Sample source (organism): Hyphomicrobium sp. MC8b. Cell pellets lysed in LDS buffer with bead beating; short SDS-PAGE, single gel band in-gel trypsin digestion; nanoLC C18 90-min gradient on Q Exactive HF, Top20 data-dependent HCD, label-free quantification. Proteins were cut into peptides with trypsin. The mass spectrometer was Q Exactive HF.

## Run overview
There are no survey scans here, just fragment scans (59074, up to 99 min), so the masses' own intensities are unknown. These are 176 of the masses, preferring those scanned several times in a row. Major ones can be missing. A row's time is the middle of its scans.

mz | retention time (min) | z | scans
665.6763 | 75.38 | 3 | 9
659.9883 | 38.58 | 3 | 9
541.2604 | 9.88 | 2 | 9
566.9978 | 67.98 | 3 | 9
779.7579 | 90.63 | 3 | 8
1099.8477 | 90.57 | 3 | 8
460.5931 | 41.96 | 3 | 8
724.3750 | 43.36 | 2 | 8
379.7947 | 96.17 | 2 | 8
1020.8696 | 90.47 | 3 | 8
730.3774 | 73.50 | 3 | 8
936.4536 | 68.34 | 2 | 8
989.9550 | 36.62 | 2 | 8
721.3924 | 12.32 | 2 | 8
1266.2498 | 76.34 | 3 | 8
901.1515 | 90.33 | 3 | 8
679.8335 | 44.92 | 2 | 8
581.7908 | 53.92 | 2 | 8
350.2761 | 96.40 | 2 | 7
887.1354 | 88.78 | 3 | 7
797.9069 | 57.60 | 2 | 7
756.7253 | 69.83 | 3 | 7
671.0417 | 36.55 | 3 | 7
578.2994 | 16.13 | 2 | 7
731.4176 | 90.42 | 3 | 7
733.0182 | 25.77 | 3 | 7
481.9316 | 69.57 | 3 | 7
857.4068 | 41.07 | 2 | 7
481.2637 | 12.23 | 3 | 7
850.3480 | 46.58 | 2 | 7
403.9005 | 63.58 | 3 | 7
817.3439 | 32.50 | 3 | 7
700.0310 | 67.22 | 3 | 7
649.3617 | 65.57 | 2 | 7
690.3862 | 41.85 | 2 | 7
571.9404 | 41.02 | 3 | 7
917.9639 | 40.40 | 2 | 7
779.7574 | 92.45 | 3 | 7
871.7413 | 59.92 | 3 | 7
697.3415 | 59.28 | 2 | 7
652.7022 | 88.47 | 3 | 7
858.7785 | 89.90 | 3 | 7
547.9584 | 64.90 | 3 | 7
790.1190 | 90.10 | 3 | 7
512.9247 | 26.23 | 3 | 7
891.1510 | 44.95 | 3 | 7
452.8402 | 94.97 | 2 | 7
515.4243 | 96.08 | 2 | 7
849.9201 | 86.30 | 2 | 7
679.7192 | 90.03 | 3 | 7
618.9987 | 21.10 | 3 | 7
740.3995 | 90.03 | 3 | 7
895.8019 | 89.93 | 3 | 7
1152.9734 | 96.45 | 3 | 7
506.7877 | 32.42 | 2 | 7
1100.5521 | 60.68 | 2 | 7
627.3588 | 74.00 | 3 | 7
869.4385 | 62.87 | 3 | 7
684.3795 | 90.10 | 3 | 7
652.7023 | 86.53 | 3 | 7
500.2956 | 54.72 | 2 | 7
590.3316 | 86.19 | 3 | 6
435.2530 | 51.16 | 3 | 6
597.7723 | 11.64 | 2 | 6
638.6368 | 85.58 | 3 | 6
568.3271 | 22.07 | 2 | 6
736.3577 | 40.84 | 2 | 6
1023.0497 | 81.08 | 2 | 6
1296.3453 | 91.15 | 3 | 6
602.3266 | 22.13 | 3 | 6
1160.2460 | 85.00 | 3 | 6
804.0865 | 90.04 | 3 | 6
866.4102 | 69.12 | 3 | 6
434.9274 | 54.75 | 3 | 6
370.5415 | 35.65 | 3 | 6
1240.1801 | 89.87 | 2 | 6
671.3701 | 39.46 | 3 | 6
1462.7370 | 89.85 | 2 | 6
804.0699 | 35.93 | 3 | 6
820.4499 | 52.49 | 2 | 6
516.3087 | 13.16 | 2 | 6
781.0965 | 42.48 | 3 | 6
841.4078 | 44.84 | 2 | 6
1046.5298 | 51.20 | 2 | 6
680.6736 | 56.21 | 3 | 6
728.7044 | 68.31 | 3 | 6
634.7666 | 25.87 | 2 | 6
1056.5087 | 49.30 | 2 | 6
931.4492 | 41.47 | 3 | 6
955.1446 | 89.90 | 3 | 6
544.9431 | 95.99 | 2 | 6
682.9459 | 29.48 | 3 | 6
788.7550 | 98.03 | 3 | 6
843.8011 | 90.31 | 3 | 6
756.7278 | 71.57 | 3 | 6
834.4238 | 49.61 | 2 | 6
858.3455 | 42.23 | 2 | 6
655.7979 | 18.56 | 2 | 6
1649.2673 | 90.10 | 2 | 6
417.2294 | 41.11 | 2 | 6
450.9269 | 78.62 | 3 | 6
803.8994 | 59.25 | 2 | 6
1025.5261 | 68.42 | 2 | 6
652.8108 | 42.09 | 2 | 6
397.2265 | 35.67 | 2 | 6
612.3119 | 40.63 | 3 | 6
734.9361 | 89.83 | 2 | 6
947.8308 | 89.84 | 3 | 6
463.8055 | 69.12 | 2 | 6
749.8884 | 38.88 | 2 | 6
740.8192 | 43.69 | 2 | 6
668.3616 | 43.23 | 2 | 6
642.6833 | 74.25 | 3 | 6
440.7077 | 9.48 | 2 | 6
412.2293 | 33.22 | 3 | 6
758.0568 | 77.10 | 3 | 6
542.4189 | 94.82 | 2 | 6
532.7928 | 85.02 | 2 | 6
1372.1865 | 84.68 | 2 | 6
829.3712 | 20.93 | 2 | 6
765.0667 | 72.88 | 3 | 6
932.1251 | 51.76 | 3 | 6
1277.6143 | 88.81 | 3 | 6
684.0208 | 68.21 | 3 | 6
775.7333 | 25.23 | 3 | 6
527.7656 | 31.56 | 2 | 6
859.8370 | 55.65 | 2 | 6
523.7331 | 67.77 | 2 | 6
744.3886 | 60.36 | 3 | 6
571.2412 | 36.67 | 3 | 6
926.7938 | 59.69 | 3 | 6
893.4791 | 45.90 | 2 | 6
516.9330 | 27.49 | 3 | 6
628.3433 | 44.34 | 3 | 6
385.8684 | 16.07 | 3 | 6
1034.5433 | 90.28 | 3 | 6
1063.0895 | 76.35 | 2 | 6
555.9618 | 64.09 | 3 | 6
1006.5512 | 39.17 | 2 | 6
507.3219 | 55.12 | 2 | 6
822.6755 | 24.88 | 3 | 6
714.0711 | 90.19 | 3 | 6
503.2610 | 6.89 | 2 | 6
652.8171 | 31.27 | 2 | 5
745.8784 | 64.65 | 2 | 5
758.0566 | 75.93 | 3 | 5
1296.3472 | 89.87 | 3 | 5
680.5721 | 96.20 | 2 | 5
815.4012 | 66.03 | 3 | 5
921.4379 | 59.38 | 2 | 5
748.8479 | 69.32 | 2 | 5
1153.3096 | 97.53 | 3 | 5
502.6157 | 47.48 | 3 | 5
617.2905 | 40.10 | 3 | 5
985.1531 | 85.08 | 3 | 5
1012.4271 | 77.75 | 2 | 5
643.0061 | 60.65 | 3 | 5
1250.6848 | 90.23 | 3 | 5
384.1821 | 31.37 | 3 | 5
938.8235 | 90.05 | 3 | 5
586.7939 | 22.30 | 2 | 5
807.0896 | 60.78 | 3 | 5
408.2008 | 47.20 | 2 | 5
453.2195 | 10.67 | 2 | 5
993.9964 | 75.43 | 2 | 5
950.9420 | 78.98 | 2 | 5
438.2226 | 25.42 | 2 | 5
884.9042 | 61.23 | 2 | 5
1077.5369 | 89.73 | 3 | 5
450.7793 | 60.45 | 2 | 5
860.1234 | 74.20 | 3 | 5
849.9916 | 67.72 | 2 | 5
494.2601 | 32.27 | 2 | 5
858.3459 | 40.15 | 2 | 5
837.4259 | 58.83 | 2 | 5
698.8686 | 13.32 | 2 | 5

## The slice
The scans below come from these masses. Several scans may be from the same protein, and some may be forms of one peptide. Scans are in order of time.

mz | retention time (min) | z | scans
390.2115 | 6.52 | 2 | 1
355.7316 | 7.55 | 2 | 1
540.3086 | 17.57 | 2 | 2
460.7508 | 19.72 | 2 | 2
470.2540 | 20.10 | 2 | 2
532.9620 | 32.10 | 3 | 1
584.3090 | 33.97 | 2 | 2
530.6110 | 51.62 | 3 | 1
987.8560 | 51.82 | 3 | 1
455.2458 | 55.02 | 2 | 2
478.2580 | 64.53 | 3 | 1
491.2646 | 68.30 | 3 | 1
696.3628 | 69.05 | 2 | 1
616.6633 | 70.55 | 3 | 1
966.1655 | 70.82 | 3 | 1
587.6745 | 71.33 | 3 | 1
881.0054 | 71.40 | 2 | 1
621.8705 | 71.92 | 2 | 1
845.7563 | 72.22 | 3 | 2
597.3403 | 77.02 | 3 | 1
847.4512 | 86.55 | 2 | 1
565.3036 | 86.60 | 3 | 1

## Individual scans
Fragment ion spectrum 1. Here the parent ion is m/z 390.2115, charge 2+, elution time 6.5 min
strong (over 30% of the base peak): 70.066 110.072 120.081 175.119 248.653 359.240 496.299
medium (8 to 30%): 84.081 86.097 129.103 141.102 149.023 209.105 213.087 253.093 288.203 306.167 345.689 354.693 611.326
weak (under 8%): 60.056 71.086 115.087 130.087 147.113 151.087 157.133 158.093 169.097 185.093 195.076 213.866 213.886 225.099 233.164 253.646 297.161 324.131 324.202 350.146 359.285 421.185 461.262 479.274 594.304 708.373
Ion assignments: 175.12 (y1 +R) | 359.24 (y3 +LA) | 708.37 (y6 +HDP) | 354.69 (y6^2) | 209.11 (b2 +AH) | 324.13 (b3 +D) | 421.19 (b4 +P) | 158.09 (y1-17) | 345.69 (y6-18^2) | 185.09 (int. DP-28) | 213.09 (int. DP) | 225.10 (int. HD-28) | 253.09 (int. HD) | 350.15 (int. HDP) | 70.07 (imm P) | 86.10 (imm L/I) | 110.07 (imm H)
Interpretation: AHDPLAR [0.85]

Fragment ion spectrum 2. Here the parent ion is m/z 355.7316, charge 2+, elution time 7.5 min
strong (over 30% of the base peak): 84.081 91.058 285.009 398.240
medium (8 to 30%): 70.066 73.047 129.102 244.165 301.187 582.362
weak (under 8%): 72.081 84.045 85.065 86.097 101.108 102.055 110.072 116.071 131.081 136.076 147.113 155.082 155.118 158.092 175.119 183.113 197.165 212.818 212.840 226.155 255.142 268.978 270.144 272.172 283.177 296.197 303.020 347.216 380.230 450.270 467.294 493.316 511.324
Ion assignments: 147.11 (y1 +K) | 244.17 (y2 +P) | 301.19 (y3 +G) | 398.24 (y4 +P) | 511.32 (y5 +L) | 582.36 (y6 +A) | 467.29 (b5) | 129.10 (y1-18) | 226.16 (y2-18) | 283.18 (y3-18) | 380.23 (y4-18) | 183.11 (b2-17) | 296.20 (b3-17) | 450.27 (b5-17) | 101.11 (a1) | 347.22 (precursor-17^2) | 70.07 (imm P) | 84.08 (imm K-17) | 86.10 (imm L/I)
Interpretation: KALPGPK [0.99]
Source protein: ATP-dependent Clp protease ATP-binding subunit ClpA (SAMN04488557_0959, A0A1I7N0T6, Hyphomicrobium facile)

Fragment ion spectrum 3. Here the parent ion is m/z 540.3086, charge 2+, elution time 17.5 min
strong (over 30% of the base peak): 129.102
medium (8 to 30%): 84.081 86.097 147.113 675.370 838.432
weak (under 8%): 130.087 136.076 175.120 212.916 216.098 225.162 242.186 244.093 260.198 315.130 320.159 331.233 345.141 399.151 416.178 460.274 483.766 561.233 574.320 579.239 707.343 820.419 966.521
Ion assignments: 147.11 (y1 +K) | 260.20 (y2 +I) | 331.23 (y3 +A) | 460.27 (y4 +E) | 574.32 (y5 +N) | 675.37 (y6 +T) | 838.43 (y7 +Y) | 966.52 (y8 +K) | 483.77 (y8^2) | 242.19 (b2 +IK) | 820.42 (b7) | 129.10 (y1-18) | 130.09 (y1-17) | 225.16 (b2-17) | 315.13 (int. NEA) | 345.14 (int. TNE) | 416.18 (int. TNEA) | 84.08 (imm K-17) | 86.10 (imm L/I) | 136.08 (imm Y)
Interpretation: IKYTNEAIK [0.99]
Source protein: ATP-dependent Clp protease ATP-binding subunit ClpA (SAMN04488557_0959, A0A1I7N0T6, Hyphomicrobium facile)

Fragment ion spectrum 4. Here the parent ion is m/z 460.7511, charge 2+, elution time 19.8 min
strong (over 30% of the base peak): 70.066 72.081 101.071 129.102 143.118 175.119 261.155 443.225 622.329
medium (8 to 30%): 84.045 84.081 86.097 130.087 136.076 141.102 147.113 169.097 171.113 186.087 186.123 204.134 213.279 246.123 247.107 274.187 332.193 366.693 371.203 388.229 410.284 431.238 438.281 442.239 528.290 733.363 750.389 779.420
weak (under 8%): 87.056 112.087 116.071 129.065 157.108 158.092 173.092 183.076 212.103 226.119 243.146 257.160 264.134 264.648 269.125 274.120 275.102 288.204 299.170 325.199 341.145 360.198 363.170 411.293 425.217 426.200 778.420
Ion assignments: 175.12 (y1 +R) | 274.19 (y2 +V) | 388.23 (y3 +N) | 622.33 (y5 +YA) | 750.39 (y6 +Q) | 171.11 (b2 +AV) | 299.17 (b3 +Q) | 157.11 (y1-18) | 158.09 (y1-17) | 257.16 (y2-17) | 371.20 (y3-17) | 442.24 (y4-17) | 733.36 (y6-17) | 143.12 (a2) | 72.08 (imm V) | 84.05 (imm Q-17) | 87.06 (imm N) | 101.07 (imm Q) | 112.09 (imm R-17) | 136.08 (imm Y)
Interpretation: AVQYANVR [0.95]
Source protein: ATP-dependent Clp protease ATP-binding subunit ClpA (SAMN04488557_0959, A0A1I7N0T6, Hyphomicrobium facile)

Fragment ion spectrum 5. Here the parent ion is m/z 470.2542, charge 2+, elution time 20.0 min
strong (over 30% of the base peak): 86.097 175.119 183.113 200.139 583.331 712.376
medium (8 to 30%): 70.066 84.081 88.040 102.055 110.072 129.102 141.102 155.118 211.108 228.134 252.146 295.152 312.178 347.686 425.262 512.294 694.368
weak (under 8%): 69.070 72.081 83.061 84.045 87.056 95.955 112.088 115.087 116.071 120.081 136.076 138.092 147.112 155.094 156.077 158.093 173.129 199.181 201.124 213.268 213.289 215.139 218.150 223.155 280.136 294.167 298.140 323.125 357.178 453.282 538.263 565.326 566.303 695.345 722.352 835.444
Ion assignments: 175.12 (y1 +R) | 312.18 (y2 +H) | 425.26 (y3 +L) | 512.29 (y4 +S) | 583.33 (y5 +A) | 712.38 (y6 +E) | 228.13 (b2 +NL) | 357.18 (b3 +E) | 158.09 (y1-17) | 294.17 (y2-18) | 295.15 (y2-17) | 565.33 (y5-18) | 566.30 (y5-17) | 694.37 (y6-18) | 695.35 (y6-17) | 347.69 (y6-18^2) | 211.11 (b2-17) | 87.06 (a1) | 200.14 (a2) | 173.13 (int. SL-28) | 183.11 (int. SL-18) | 201.12 (int. SL) | 84.05 (imm E-18) | 86.10 (imm L/I) | 102.06 (imm E) | 110.07 (imm H) | 112.09 (imm R-17)
Interpretation: NLEASLHR [0.99]
Source protein: ATP-dependent Clp protease ATP-binding subunit ClpA (SAMN04488557_0959, A0A1I7N0T6, Hyphomicrobium facile)

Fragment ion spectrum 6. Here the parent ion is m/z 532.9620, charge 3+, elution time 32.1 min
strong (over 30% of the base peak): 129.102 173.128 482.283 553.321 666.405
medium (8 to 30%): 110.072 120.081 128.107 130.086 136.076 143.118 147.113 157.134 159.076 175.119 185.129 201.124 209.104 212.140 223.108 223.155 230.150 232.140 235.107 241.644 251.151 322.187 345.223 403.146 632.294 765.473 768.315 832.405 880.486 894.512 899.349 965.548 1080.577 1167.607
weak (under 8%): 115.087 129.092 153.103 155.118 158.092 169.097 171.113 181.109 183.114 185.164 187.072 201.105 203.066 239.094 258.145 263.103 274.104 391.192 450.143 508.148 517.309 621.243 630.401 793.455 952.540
Ion assignments: 175.12 (y1 +R) | 232.14 (y2 +G) | 345.22 (y3 +I) | 482.28 (y4 +H) | 241.64 (y4^2) | 553.32 (y5 +A) | 666.41 (y6 +I) | 765.47 (y7 +V) | 894.51 (y8 +E) | 965.55 (y9 +A) | 1080.58 (y10 +D) | 1167.61 (y11 +S) | 201.12 (b2 +TV) | 832.41 (b8) | 158.09 (y1-17) | 183.11 (b2-18) | 173.13 (a2) | 143.12 (int. IG-28) | 157.13 (int. IA-28) | 159.08 (int. DA-28) | 171.11 (int. IG) | 181.11 (int. AH-28) | 185.13 (int. IA) | 187.07 (int. DA) | 203.07 (int. SD) | 209.10 (int. AH) | 212.14 (int. TK-18) | 223.16 (int. HI-28) | 230.15 (int. TK) | 251.15 (int. HI) | 274.10 (int. SDA) | 322.19 (int. IAH) | 403.15 (int. SDAE) | 110.07 (imm H)
Interpretation: TVTKSDAEVIAHIGR [0.99]
Source protein: ATP-dependent Clp protease ATP-binding subunit ClpA (SAMN04488557_0959, A0A1I7N0T6, Hyphomicrobium facile)

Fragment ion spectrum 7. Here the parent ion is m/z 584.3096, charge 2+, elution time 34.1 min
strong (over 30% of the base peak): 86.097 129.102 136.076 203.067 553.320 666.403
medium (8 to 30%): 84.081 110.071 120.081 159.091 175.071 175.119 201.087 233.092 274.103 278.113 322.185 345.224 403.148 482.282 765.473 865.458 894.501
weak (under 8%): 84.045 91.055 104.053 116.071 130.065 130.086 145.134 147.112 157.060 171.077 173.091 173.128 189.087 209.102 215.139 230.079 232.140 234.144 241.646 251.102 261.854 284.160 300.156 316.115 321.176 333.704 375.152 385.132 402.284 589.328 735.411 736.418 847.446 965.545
Against scan 6, the neutral mass is about 429.26 Da lighter. Recurring here: scan 6's y1, y2, y3, y4, y5, y6, y7 and y9. Shifted by that mass: scan 6's b8 to 403.15 (b4 here).
Ion assignments: 175.12 (y1 +R) | 232.14 (y2 +G) | 345.22 (y3 +I) | 482.28 (y4 +H) | 553.32 (y5 +A) | 666.40 (y6 +I) | 333.70 (y6^2) | 765.47 (y7 +V) | 965.55 (y9 +AE) | 203.07 (b2 +SD) | 274.10 (b3 +A) | 403.15 (b4 +E) | 385.13 (b4-18) | 175.07 (a2) | 375.15 (a4) | 173.09 (int. AE-28) | 201.09 (int. AE) | 209.10 (int. AH) | 300.16 (int. AEV) | 316.12 (int. DAE) | 322.19 (int. IAH) | 84.05 (imm E-18) | 86.10 (imm L/I) | 110.07 (imm H)
Interpretation: SDAEVIAHIGR [0.99]
Source protein: ATP-dependent Clp protease ATP-binding subunit ClpA (SAMN04488557_0959, A0A1I7N0T6, Hyphomicrobium facile)

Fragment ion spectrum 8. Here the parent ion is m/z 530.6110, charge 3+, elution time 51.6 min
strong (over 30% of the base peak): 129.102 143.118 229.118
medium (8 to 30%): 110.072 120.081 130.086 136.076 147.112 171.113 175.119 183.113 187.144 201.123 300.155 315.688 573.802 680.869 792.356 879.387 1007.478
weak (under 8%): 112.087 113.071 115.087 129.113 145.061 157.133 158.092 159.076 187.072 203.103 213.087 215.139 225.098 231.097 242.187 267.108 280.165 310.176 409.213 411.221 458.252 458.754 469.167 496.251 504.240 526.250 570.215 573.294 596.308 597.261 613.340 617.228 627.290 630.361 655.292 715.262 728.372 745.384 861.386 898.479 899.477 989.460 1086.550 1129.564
Ion assignments: 147.11 (y1 +K) | 310.18 (y2 +Y) | 411.22 (y3 +T) | 526.25 (y4 +D) | 655.29 (y5 +E) | 792.36 (y6 +H) | 879.39 (y7 +S) | 1007.48 (y8 +K) | 504.24 (y8^2) | 596.31 (y10^2 +AL) | 171.11 (b2 +GI) | 129.10 (y1-18) | 130.09 (y1-17) | 989.46 (y8-18) | 143.12 (a2) | 300.16 (int. LDA) | 469.17 (int. SHED) | 110.07 (imm H) | 136.08 (imm Y)
Interpretation: GILDALKSHEDTYK [0.99]

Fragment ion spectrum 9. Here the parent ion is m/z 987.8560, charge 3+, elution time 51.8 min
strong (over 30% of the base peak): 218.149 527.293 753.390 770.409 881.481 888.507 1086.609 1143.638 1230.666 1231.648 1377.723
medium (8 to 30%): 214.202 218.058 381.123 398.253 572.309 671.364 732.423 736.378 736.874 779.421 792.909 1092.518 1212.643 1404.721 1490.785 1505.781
Ion assignments: 218.15 (y2 +AK) | 732.42 (y7) | 888.51 (y9 +GV) | 1086.61 (y11 +PT) | 1143.64 (y12 +G) | 1230.67 (y13 +S) | 1377.72 (y14 +F) | 398.25 (b4) | 527.29 (b5 +E) | 753.39 (b7 +PE) | 881.48 (b8 +K) | 736.38 (b13^2) | 792.91 (b14^2 +L) | 1212.64 (y13-18) | 218.06 (int. GC(cam)) | 381.12 (int. GC(cam)Y) | 736.87 (b13^2 iso1)
Interpretation: AGLREPEKPIGC(cam)YLFSGPTGVGKTEVAK [0.90]
Source protein: ATP-dependent Clp protease ATP-binding subunit ClpA (SAMN04488557_0959, A0A1I7N0T6, Hyphomicrobium facile)

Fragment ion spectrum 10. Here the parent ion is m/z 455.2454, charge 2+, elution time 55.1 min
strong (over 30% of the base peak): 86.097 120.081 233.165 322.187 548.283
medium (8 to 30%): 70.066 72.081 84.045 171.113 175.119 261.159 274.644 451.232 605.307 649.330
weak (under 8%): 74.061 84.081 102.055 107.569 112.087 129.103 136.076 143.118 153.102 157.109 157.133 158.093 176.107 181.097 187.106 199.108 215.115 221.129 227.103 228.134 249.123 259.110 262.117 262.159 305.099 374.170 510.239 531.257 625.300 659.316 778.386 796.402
Ion assignments: 175.12 (y1 +R) | 322.19 (y2 +F) | 451.23 (y3 +E) | 548.28 (y4 +P) | 274.64 (y4^2) | 649.33 (y5 +T) | 796.40 (y6 +F) | 261.16 (b2 +LF) | 157.11 (y1-18) | 158.09 (y1-17) | 531.26 (y4-17) | 778.39 (y6-18) | 233.17 (a2) | 171.11 (int. TP-28) | 181.10 (int. TP-18) | 199.11 (int. TP) | 221.13 (int. FT-28) | 227.10 (int. PE) | 249.12 (int. FT) | 374.17 (int. PEF) | 70.07 (imm P) | 74.06 (imm T) | 84.05 (imm E-18) | 86.10 (imm L/I) | 102.06 (imm E) | 112.09 (imm R-17) | 120.08 (imm F)
Interpretation: LFTPEFR [0.99]
Source protein: ATP-dependent Clp protease ATP-binding subunit ClpA (SAMN04488557_0959, A0A1I7N0T6, Hyphomicrobium facile)

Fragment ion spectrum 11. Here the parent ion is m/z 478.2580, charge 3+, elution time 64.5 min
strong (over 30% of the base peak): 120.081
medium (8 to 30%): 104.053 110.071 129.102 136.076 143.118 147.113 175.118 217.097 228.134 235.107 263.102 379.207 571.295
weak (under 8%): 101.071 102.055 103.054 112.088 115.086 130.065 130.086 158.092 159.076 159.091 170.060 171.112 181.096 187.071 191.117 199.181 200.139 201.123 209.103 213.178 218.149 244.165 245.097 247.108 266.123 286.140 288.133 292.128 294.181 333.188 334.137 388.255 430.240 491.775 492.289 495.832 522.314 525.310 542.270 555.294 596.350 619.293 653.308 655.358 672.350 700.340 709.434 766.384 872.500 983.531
Ion assignments: 147.11 (y1 +K) | 218.15 (y2 +A) | 388.26 (y4 +GI) | 525.31 (y5 +H) | 596.35 (y6 +A) | 709.43 (y7 +I) | 872.50 (y8 +Y) | 263.10 (b2 +FD) | 334.14 (b3 +A) | 129.10 (y1-18) | 130.09 (y1-17) | 200.14 (y2-18) | 201.12 (y2-17) | 983.53 (y9-17) | 235.11 (a2) | 143.12 (int. AV-28) | 159.08 (int. DA-28) | 171.11 (int. AV) | 187.07 (int. DA) | 209.10 (int. AH) | 228.13 (int. VQ) | 266.12 (int. AHG) | 286.14 (int. DAV) | 292.13 (int. QY) | 379.21 (int. IAHG) | 101.07 (imm Q) | 110.07 (imm H) | 120.08 (imm F) | 136.08 (imm Y)
Interpretation: FDAVQYIAHGIAK [0.99]
Source protein: ATP-dependent Clp protease ATP-binding subunit ClpA (SAMN04488557_0959, A0A1I7N0T6, Hyphomicrobium facile)

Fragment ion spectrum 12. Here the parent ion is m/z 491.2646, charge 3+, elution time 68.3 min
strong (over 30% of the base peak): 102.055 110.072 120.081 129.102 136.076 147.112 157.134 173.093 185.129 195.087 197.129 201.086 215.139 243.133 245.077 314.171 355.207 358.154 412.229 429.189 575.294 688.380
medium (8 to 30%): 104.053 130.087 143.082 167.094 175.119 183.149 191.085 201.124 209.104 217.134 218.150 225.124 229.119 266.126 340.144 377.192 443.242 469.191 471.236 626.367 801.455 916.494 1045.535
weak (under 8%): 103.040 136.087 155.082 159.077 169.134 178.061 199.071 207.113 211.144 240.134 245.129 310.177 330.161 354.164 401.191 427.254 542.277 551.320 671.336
Ion assignments: 147.11 (y1 +K) | 218.15 (y2 +A) | 355.21 (y3 +H) | 412.23 (y4 +G) | 575.29 (y5 +Y) | 688.38 (y6 +I) | 801.46 (y7 +L) | 916.49 (y8 +D) | 1045.54 (y9 +E) | 185.13 (b2 +LA) | 314.17 (b3 +E) | 427.25 (b4 +L) | 671.34 (b6 +ED) | 129.10 (y1-18) | 130.09 (y1-17) | 201.12 (y2-17) | 157.13 (a2) | 167.09 (int. GH-28) | 173.09 (int. AE-28) | 195.09 (int. GH) | 201.09 (int. AE) | 209.10 (int. HA) | 215.14 (int. EL-28) | 225.12 (int. EL-18) | 229.12 (int. DL) | 243.13 (int. EL) | 245.08 (int. ED) | 266.13 (int. GHA) | 358.15 (int. YGH) | 429.19 (int. YGHA) | 471.24 (int. IYGH) | 102.06 (imm E) | 110.07 (imm H) | 136.08 (imm Y)
Interpretation: LAELEDLIYGHAK [0.99]
Source protein: Predicted ATP-dependent carboligase, ATP-grasp superfamily (SAMN04488557_3876, A0A1I7NVZ4, Hyphomicrobium facile)

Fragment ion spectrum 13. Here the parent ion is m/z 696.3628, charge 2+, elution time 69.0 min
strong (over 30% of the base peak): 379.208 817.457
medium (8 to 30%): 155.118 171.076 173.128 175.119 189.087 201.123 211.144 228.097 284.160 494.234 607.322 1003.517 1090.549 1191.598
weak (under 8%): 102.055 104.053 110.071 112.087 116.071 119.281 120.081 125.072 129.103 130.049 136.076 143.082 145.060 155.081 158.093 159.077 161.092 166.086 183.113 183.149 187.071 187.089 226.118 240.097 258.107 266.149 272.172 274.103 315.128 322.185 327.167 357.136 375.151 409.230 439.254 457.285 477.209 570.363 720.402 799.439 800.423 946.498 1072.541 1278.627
Ion assignments: none
Interpretation: unidentified

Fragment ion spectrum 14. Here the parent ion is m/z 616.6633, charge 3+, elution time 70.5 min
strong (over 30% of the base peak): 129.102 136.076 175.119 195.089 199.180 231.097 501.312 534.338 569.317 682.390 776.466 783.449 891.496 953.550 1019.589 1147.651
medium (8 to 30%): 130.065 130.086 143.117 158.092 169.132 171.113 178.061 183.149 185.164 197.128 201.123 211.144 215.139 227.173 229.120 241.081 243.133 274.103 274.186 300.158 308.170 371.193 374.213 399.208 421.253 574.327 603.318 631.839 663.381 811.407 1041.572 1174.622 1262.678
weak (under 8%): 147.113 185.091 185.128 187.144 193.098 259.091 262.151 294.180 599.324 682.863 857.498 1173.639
Ion assignments: 175.12 (y1 +R) | 274.19 (y2 +V) | 421.25 (y3 +F) | 534.34 (y4 +L) | 663.38 (y5 +E) | 776.47 (y6 +L) | 891.50 (y7 +D) | 1019.59 (y8 +K) | 1147.65 (y10 +GA) | 574.33 (y10^2) | 158.09 (y1-17) | 185.16 (a2)
Interpretation: IVEETEGAKDLELFVR [0.99]
Source protein: ornithine decarboxylase (SAMN04488557_4150, A0A1I7NWZ5, Hyphomicrobium facile)

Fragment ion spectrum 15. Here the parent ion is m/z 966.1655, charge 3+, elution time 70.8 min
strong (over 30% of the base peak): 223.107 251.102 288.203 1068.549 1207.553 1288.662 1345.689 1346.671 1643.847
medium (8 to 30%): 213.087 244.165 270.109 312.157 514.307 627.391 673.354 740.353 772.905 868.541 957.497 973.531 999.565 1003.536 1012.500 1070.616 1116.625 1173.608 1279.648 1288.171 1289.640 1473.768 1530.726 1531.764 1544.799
Ion assignments: 244.17 (y2 +PK) | 514.31 (y4 +RN) | 627.39 (y5 +I) | 868.54 (y7 +QL) | 999.57 (y8 +M) | 1070.62 (y9 +A) | 1530.73 (y13) | 1643.85 (y14 +L) | 1068.55 (y18^2) | 1288.17 (y22^2) | 251.10 (b2 +SY) | 1173.61 (y20-17^2) | 1279.65 (y22-17^2) | 223.11 (a2) | 213.09 (int. PD) | 1288.66 (y22^2 iso1)
Interpretation: SYAPDVKLEHILADNC(cam)AMQLIRNPK [0.90]

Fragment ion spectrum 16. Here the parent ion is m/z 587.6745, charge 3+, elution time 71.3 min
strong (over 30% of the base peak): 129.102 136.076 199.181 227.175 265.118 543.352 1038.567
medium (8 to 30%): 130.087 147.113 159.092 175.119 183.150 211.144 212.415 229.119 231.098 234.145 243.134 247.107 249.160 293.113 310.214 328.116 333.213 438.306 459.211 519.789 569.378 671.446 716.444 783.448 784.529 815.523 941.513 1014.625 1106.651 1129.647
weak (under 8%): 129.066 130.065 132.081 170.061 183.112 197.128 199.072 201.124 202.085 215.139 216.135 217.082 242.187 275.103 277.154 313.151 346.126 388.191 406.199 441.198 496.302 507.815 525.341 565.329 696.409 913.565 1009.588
Ion assignments: 147.11 (y1 +K) | 234.15 (y2 +S) | 333.21 (y3 +V) | 543.35 (y5 +PI) | 671.45 (y6 +K) | 784.53 (y7 +L) | 913.57 (y8 +E) | 1014.63 (y9 +T) | 507.82 (y9^2) | 1129.65 (y10 +D) | 565.33 (y10^2) | 227.18 (b2 +LI) | 129.10 (y1-18) | 130.09 (y1-17) | 216.14 (y2-18) | 215.14 (y4-17^2) | 525.34 (y5-18) | 199.18 (a2) | 183.15 (int. PI-28) | 199.07 (int. DT-18) | 201.12 (int. LD-28) | 211.14 (int. PI) | 217.08 (int. DT) | 229.12 (int. LD) | 231.10 (int. TE) | 242.19 (int. LK) | 243.13 (int. IE) | 249.16 (int. YL-28) | 265.12 (int. EY-28) | 275.10 (int. EY-18) | 277.15 (int. YL) | 293.11 (int. EY) | 310.21 (int. PIV) | 328.12 (int. DTE-18) | 346.13 (int. DTE) | 406.20 (int. IEY) | 438.31 (int. KPIV) | 459.21 (int. LDTE) | 136.08 (imm Y)
Interpretation: LIEYLDTELKPIVSK [0.99]
Source protein: ATP-dependent Clp protease ATP-binding subunit ClpA (SAMN04488557_0959, A0A1I7N0T6, Hyphomicrobium facile)

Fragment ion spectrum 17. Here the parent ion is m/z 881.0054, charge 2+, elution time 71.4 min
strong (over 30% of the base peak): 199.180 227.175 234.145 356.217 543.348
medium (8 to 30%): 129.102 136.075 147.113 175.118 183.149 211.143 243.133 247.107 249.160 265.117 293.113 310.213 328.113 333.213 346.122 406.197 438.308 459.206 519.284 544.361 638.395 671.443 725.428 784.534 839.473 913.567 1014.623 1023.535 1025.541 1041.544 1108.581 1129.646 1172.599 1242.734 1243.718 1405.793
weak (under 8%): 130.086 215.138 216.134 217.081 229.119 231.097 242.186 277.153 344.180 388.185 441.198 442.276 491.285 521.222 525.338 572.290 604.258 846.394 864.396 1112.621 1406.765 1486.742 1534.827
The same neutral mass as scan 16, in a different charge state and at about the same time. Recurring here: that scan's y2, y3, y5, y6, y7, y8, y9 and y10.
Ion assignments: 147.11 (y1 +K) | 234.15 (y2 +S) | 333.21 (y3 +V) | 543.35 (y5 +PI) | 671.44 (y6 +K) | 784.53 (y7 +L) | 913.57 (y8 +E) | 1014.62 (y9 +T) | 1129.65 (y10 +D) | 1242.73 (y11 +L) | 1405.79 (y12 +Y) | 1534.83 (y13 +E) | 227.18 (b2 +LI) | 356.22 (b3 +E) | 519.28 (b4 +Y) | 129.10 (y1-18) | 130.09 (y1-17) | 216.13 (y2-18) | 525.34 (y5-18) | 1112.62 (y10-17) | 199.18 (a2) | 491.29 (a4) | 183.15 (int. PI-28) | 211.14 (int. PI) | 215.14 (int. IE-28) | 217.08 (int. DT) | 229.12 (int. LD) | 231.10 (int. TE) | 242.19 (int. LK) | 243.13 (int. IE) | 249.16 (int. YL-28) | 265.12 (int. EY-28) | 277.15 (int. YL) | 293.11 (int. EY) | 310.21 (int. PIV) | 328.11 (int. DTE-18) | 344.18 (int. TEL) | 346.12 (int. DTE) | 388.19 (int. IEY-18) | 406.20 (int. IEY) | 438.31 (int. KPIV) | 459.21 (int. LDTE) | 521.22 (int. EYLD) | 136.08 (imm Y)
Interpretation: LIEYLDTELKPIVSK [0.99]
Source protein: ATP-dependent Clp protease ATP-binding subunit ClpA (SAMN04488557_0959, A0A1I7N0T6, Hyphomicrobium facile)

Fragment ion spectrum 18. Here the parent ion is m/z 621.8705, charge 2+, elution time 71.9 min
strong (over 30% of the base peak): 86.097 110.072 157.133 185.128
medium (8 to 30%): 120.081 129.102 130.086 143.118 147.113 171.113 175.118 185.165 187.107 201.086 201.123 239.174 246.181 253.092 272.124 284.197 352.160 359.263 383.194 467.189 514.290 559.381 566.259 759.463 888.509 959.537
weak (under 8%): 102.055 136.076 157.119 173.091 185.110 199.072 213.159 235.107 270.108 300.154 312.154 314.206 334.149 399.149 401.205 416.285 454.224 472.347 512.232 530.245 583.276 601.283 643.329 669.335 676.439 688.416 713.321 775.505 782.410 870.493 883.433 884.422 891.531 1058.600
Ion assignments: 147.11 (y1 +K) | 246.18 (y2 +V) | 359.26 (y3 +I) | 472.35 (y4 +L) | 559.38 (y5 +S) | 688.42 (y6 +E) | 759.46 (y7 +A) | 888.51 (y8 +E) | 959.54 (y9 +A) | 1058.60 (y10 +V) | 185.13 (b2 +AL) | 284.20 (b3 +V) | 129.10 (y1-18) | 130.09 (y1-17) | 870.49 (y8-18) | 157.13 (a2) | 143.12 (int. VA-28) | 171.11 (int. VA) | 173.09 (int. AE-28) | 185.17 (int. LV-28) | 201.09 (int. AE) | 201.12 (int. SL) | 213.16 (int. LV) | 272.12 (int. AEA) | 300.15 (int. VAE) | 314.21 (int. SLI) | 401.21 (int. AESL) | 86.10 (imm L/I) | 102.06 (imm E)
Interpretation: ALVAEAESLIVK [0.99]
Source protein: ornithine decarboxylase (SAMN04488557_4150, A0A1I7NWZ5, Hyphomicrobium facile)

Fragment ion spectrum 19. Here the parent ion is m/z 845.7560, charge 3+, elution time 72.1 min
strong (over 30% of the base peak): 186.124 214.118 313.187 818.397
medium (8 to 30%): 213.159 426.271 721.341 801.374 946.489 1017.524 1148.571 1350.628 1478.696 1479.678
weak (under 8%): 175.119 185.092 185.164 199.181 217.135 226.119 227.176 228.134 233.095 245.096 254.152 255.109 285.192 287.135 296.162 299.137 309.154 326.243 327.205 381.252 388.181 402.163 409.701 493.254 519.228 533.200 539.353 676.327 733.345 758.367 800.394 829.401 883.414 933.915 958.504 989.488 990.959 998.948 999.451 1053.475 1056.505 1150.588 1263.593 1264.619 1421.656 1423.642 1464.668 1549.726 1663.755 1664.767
Ion assignments: 175.12 (y1 +R) | 493.25 (y4 +GFN) | 721.34 (y6 +PM) | 818.40 (y7 +P) | 409.70 (y7^2) | 946.49 (y8 +K) | 1017.52 (y9 +A) | 1148.57 (y10 +M) | 1263.59 (y11 +D) | 1350.63 (y12 +S) | 1421.66 (y13 +A) | 1478.70 (y14 +G) | 1549.73 (y15 +A) | 1663.76 (y16 +N) | 998.95 (y19^2 +MTT) | 214.12 (b2 +NV) | 313.19 (b3 +V) | 426.27 (b4 +L) | 539.35 (b5 +I) | 801.37 (y7-17) | 296.16 (b3-17) | 186.12 (a2) | 285.19 (a3) | 185.16 (int. VL-28) | 199.18 (int. LI-28) | 213.16 (int. VL) | 227.18 (int. LI) | 233.10 (int. MT) | 287.14 (int. TNA) | 326.24 (int. VLI) | 388.18 (int. TTNA) | 1664.77 (y16 iso1)
Interpretation: NVVLIMTTNAGASDMAKPPMGFNR [0.99]
Source protein: ATP-dependent Clp protease ATP-binding subunit ClpA (SAMN04488557_0959, A0A1I7N0T6, Hyphomicrobium facile)

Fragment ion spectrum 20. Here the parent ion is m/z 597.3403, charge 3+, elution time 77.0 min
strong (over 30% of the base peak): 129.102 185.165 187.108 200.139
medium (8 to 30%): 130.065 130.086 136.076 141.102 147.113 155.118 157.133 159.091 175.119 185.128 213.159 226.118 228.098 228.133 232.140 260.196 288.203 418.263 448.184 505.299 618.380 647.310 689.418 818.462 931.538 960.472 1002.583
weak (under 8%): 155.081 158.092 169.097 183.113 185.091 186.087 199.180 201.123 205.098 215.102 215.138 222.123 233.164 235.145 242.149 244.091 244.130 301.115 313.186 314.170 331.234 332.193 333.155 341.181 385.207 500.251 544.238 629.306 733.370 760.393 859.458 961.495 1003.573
Ion assignments: 147.11 (y1 +K) | 260.20 (y2 +I) | 331.23 (y3 +A) | 418.26 (y4 +S) | 505.30 (y5 +S) | 618.38 (y6 +L) | 689.42 (y7 +A) | 818.46 (y8 +E) | 931.54 (y9 +I) | 1002.58 (y10 +A) | 213.16 (b2 +LV) | 859.46 (b8) | 129.10 (y1-18) | 130.09 (y1-17) | 201.12 (y4-17^2) | 185.17 (a2) | 301.12 (int. GQD) | 314.17 (int. AIE) | 333.16 (int. FGQ) | 385.21 (int. AIEA) | 448.18 (int. FGQD)
Interpretation: LVFGQDKAIEALSSAIK [0.99]
Source protein: ATP-dependent Clp protease ATP-binding subunit ClpA (SAMN04488557_0959, A0A1I7N0T6, Hyphomicrobium facile)

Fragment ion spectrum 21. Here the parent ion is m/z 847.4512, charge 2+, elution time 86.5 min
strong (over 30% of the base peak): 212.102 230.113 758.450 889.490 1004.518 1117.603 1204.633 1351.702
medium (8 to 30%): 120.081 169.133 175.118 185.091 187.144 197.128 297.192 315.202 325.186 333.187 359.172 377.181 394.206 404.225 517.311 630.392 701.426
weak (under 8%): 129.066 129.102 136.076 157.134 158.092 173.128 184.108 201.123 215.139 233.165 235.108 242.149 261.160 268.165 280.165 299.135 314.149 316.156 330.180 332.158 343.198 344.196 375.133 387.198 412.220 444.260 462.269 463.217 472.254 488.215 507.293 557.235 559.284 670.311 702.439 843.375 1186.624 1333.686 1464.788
Ion assignments: 175.12 (y1 +R) | 333.19 (y3 +GT) | 404.23 (y4 +A) | 517.31 (y5 +L) | 630.39 (y6 +L) | 701.43 (y7 +A) | 758.45 (y8 +G) | 1204.63 (y12) | 1351.70 (y13 +F) | 1464.79 (y14 +I) | 129.07 (b2 +GA) | 230.11 (b3 +T) | 343.20 (b4 +I) | 158.09 (y1-17) | 387.20 (y4-17) | 1186.62 (y12-18) | 1333.69 (y13-18) | 212.10 (b3-18) | 325.19 (b4-18) | 472.25 (b5-18) | 315.20 (a4) | 187.14 (int. TI-28) | 197.13 (int. TI-18) | 215.14 (int. TI) | 233.17 (int. IF-28) | 242.15 (int. GAL) | 261.16 (int. IF) | 120.08 (imm F)
Interpretation: GATIFALDM(ox)GALLAGTR [0.99]
Source protein: ATP-dependent Clp protease ATP-binding subunit ClpA (SAMN04488557_0959, A0A1I7N0T6, Hyphomicrobium facile)

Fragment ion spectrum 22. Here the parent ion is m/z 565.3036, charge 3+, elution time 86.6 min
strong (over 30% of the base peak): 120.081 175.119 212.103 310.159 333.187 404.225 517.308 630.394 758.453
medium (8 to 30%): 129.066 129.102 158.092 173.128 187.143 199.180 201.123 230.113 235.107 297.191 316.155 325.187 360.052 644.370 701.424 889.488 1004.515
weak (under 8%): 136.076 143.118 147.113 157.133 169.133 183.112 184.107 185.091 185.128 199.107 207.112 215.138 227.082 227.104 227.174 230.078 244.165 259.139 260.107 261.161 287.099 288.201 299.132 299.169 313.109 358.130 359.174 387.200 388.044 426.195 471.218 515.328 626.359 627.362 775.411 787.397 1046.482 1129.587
The same neutral mass as scan 21, at another charge and at about the same time. The peaks in common include scan 21's b3, y1, y3, y4, y5, y6, y7 and y8.
Ion assignments: 175.12 (y1 +R) | 333.19 (y3 +GT) | 404.23 (y4 +A) | 517.31 (y5 +L) | 630.39 (y6 +L) | 701.42 (y7 +A) | 758.45 (y8 +G) | 129.07 (b2 +GA) | 230.11 (b3 +T) | 158.09 (y1-17) | 259.14 (y2-17) | 387.20 (y4-17) | 212.10 (b3-18) | 325.19 (b4-18) | 157.13 (int. AL-28) | 185.13 (int. AL) | 187.14 (int. TI-28) | 199.18 (int. LL-28) | 215.14 (int. TI) | 227.17 (int. LL) | 261.16 (int. IF) | 120.08 (imm F)
Interpretation: GATIFALDM(ox)GALLAGTR [0.99]
Source protein: ATP-dependent Clp protease ATP-binding subunit ClpA (SAMN04488557_0959, A0A1I7N0T6, Hyphomicrobium facile)

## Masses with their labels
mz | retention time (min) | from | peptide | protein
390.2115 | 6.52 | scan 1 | AHDPLAR | -
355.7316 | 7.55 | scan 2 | KALPGPK | ATP-dependent Clp protease ATP-binding subunit ClpA (A0A1I7N0T6)
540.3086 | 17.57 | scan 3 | IKYTNEAIK | ATP-dependent Clp protease ATP-binding subunit ClpA (A0A1I7N0T6)
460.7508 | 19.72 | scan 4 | AVQYANVR | ATP-dependent Clp protease ATP-binding subunit ClpA (A0A1I7N0T6)
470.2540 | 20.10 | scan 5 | NLEASLHR | ATP-dependent Clp protease ATP-binding subunit ClpA (A0A1I7N0T6)
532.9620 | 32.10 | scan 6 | TVTKSDAEVIAHIGR | ATP-dependent Clp protease ATP-binding subunit ClpA (A0A1I7N0T6)
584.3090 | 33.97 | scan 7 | SDAEVIAHIGR | ATP-dependent Clp protease ATP-binding subunit ClpA (A0A1I7N0T6)
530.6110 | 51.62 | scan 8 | GILDALKSHEDTYK | -
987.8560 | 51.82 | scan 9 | AGLREPEKPIGC(cam)YLFSGPTGVGKTEVAK | ATP-dependent Clp protease ATP-binding subunit ClpA (A0A1I7N0T6)
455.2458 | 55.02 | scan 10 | LFTPEFR | ATP-dependent Clp protease ATP-binding subunit ClpA (A0A1I7N0T6)
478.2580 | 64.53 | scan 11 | FDAVQYIAHGIAK | ATP-dependent Clp protease ATP-binding subunit ClpA (A0A1I7N0T6)
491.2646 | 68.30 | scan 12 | LAELEDLIYGHAK | Predicted ATP-dependent carboligase, ATP-grasp superfamily (A0A1I7NVZ4)
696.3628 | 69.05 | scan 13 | not assigned | -
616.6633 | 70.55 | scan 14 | IVEETEGAKDLELFVR | ornithine decarboxylase (A0A1I7NWZ5)
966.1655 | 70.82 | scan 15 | SYAPDVKLEHILADNC(cam)AMQLIRNPK | -
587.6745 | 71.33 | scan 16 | LIEYLDTELKPIVSK | ATP-dependent Clp protease ATP-binding subunit ClpA (A0A1I7N0T6)
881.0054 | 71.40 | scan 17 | LIEYLDTELKPIVSK | ATP-dependent Clp protease ATP-binding subunit ClpA (A0A1I7N0T6)
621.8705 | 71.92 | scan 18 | ALVAEAESLIVK | ornithine decarboxylase (A0A1I7NWZ5)
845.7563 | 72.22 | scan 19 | NVVLIMTTNAGASDMAKPPMGFNR | ATP-dependent Clp protease ATP-binding subunit ClpA (A0A1I7N0T6)
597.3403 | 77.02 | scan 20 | LVFGQDKAIEALSSAIK | ATP-dependent Clp protease ATP-binding subunit ClpA (A0A1I7N0T6)
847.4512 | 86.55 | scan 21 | GATIFALDM(ox)GALLAGTR | ATP-dependent Clp protease ATP-binding subunit ClpA (A0A1I7N0T6)
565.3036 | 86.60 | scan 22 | GATIFALDM(ox)GALLAGTR | ATP-dependent Clp protease ATP-binding subunit ClpA (A0A1I7N0T6)

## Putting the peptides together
- Scans 2, 3, 4, 5, 6, 7, 9, 10, 11, 16, 17, 19, 20, 21 and 22: 13 peptides of ATP-dependent Clp protease ATP-binding subunit ClpA (SAMN04488557_0959, A0A1I7N0T6, Hyphomicrobium facile). These scans cover residues 7-22, 60-74, 133-145, 249-265, 378-386, 447-461, 466-482, 486-513, 605-628, 642-648 and 790-796 of its 818 residues.
- Scans 14 and 18: 2 peptides of ornithine decarboxylase (SAMN04488557_4150, A0A1I7NWZ5, Hyphomicrobium facile). These scans cover residues 121-136 and 257-268 of its 392 residues.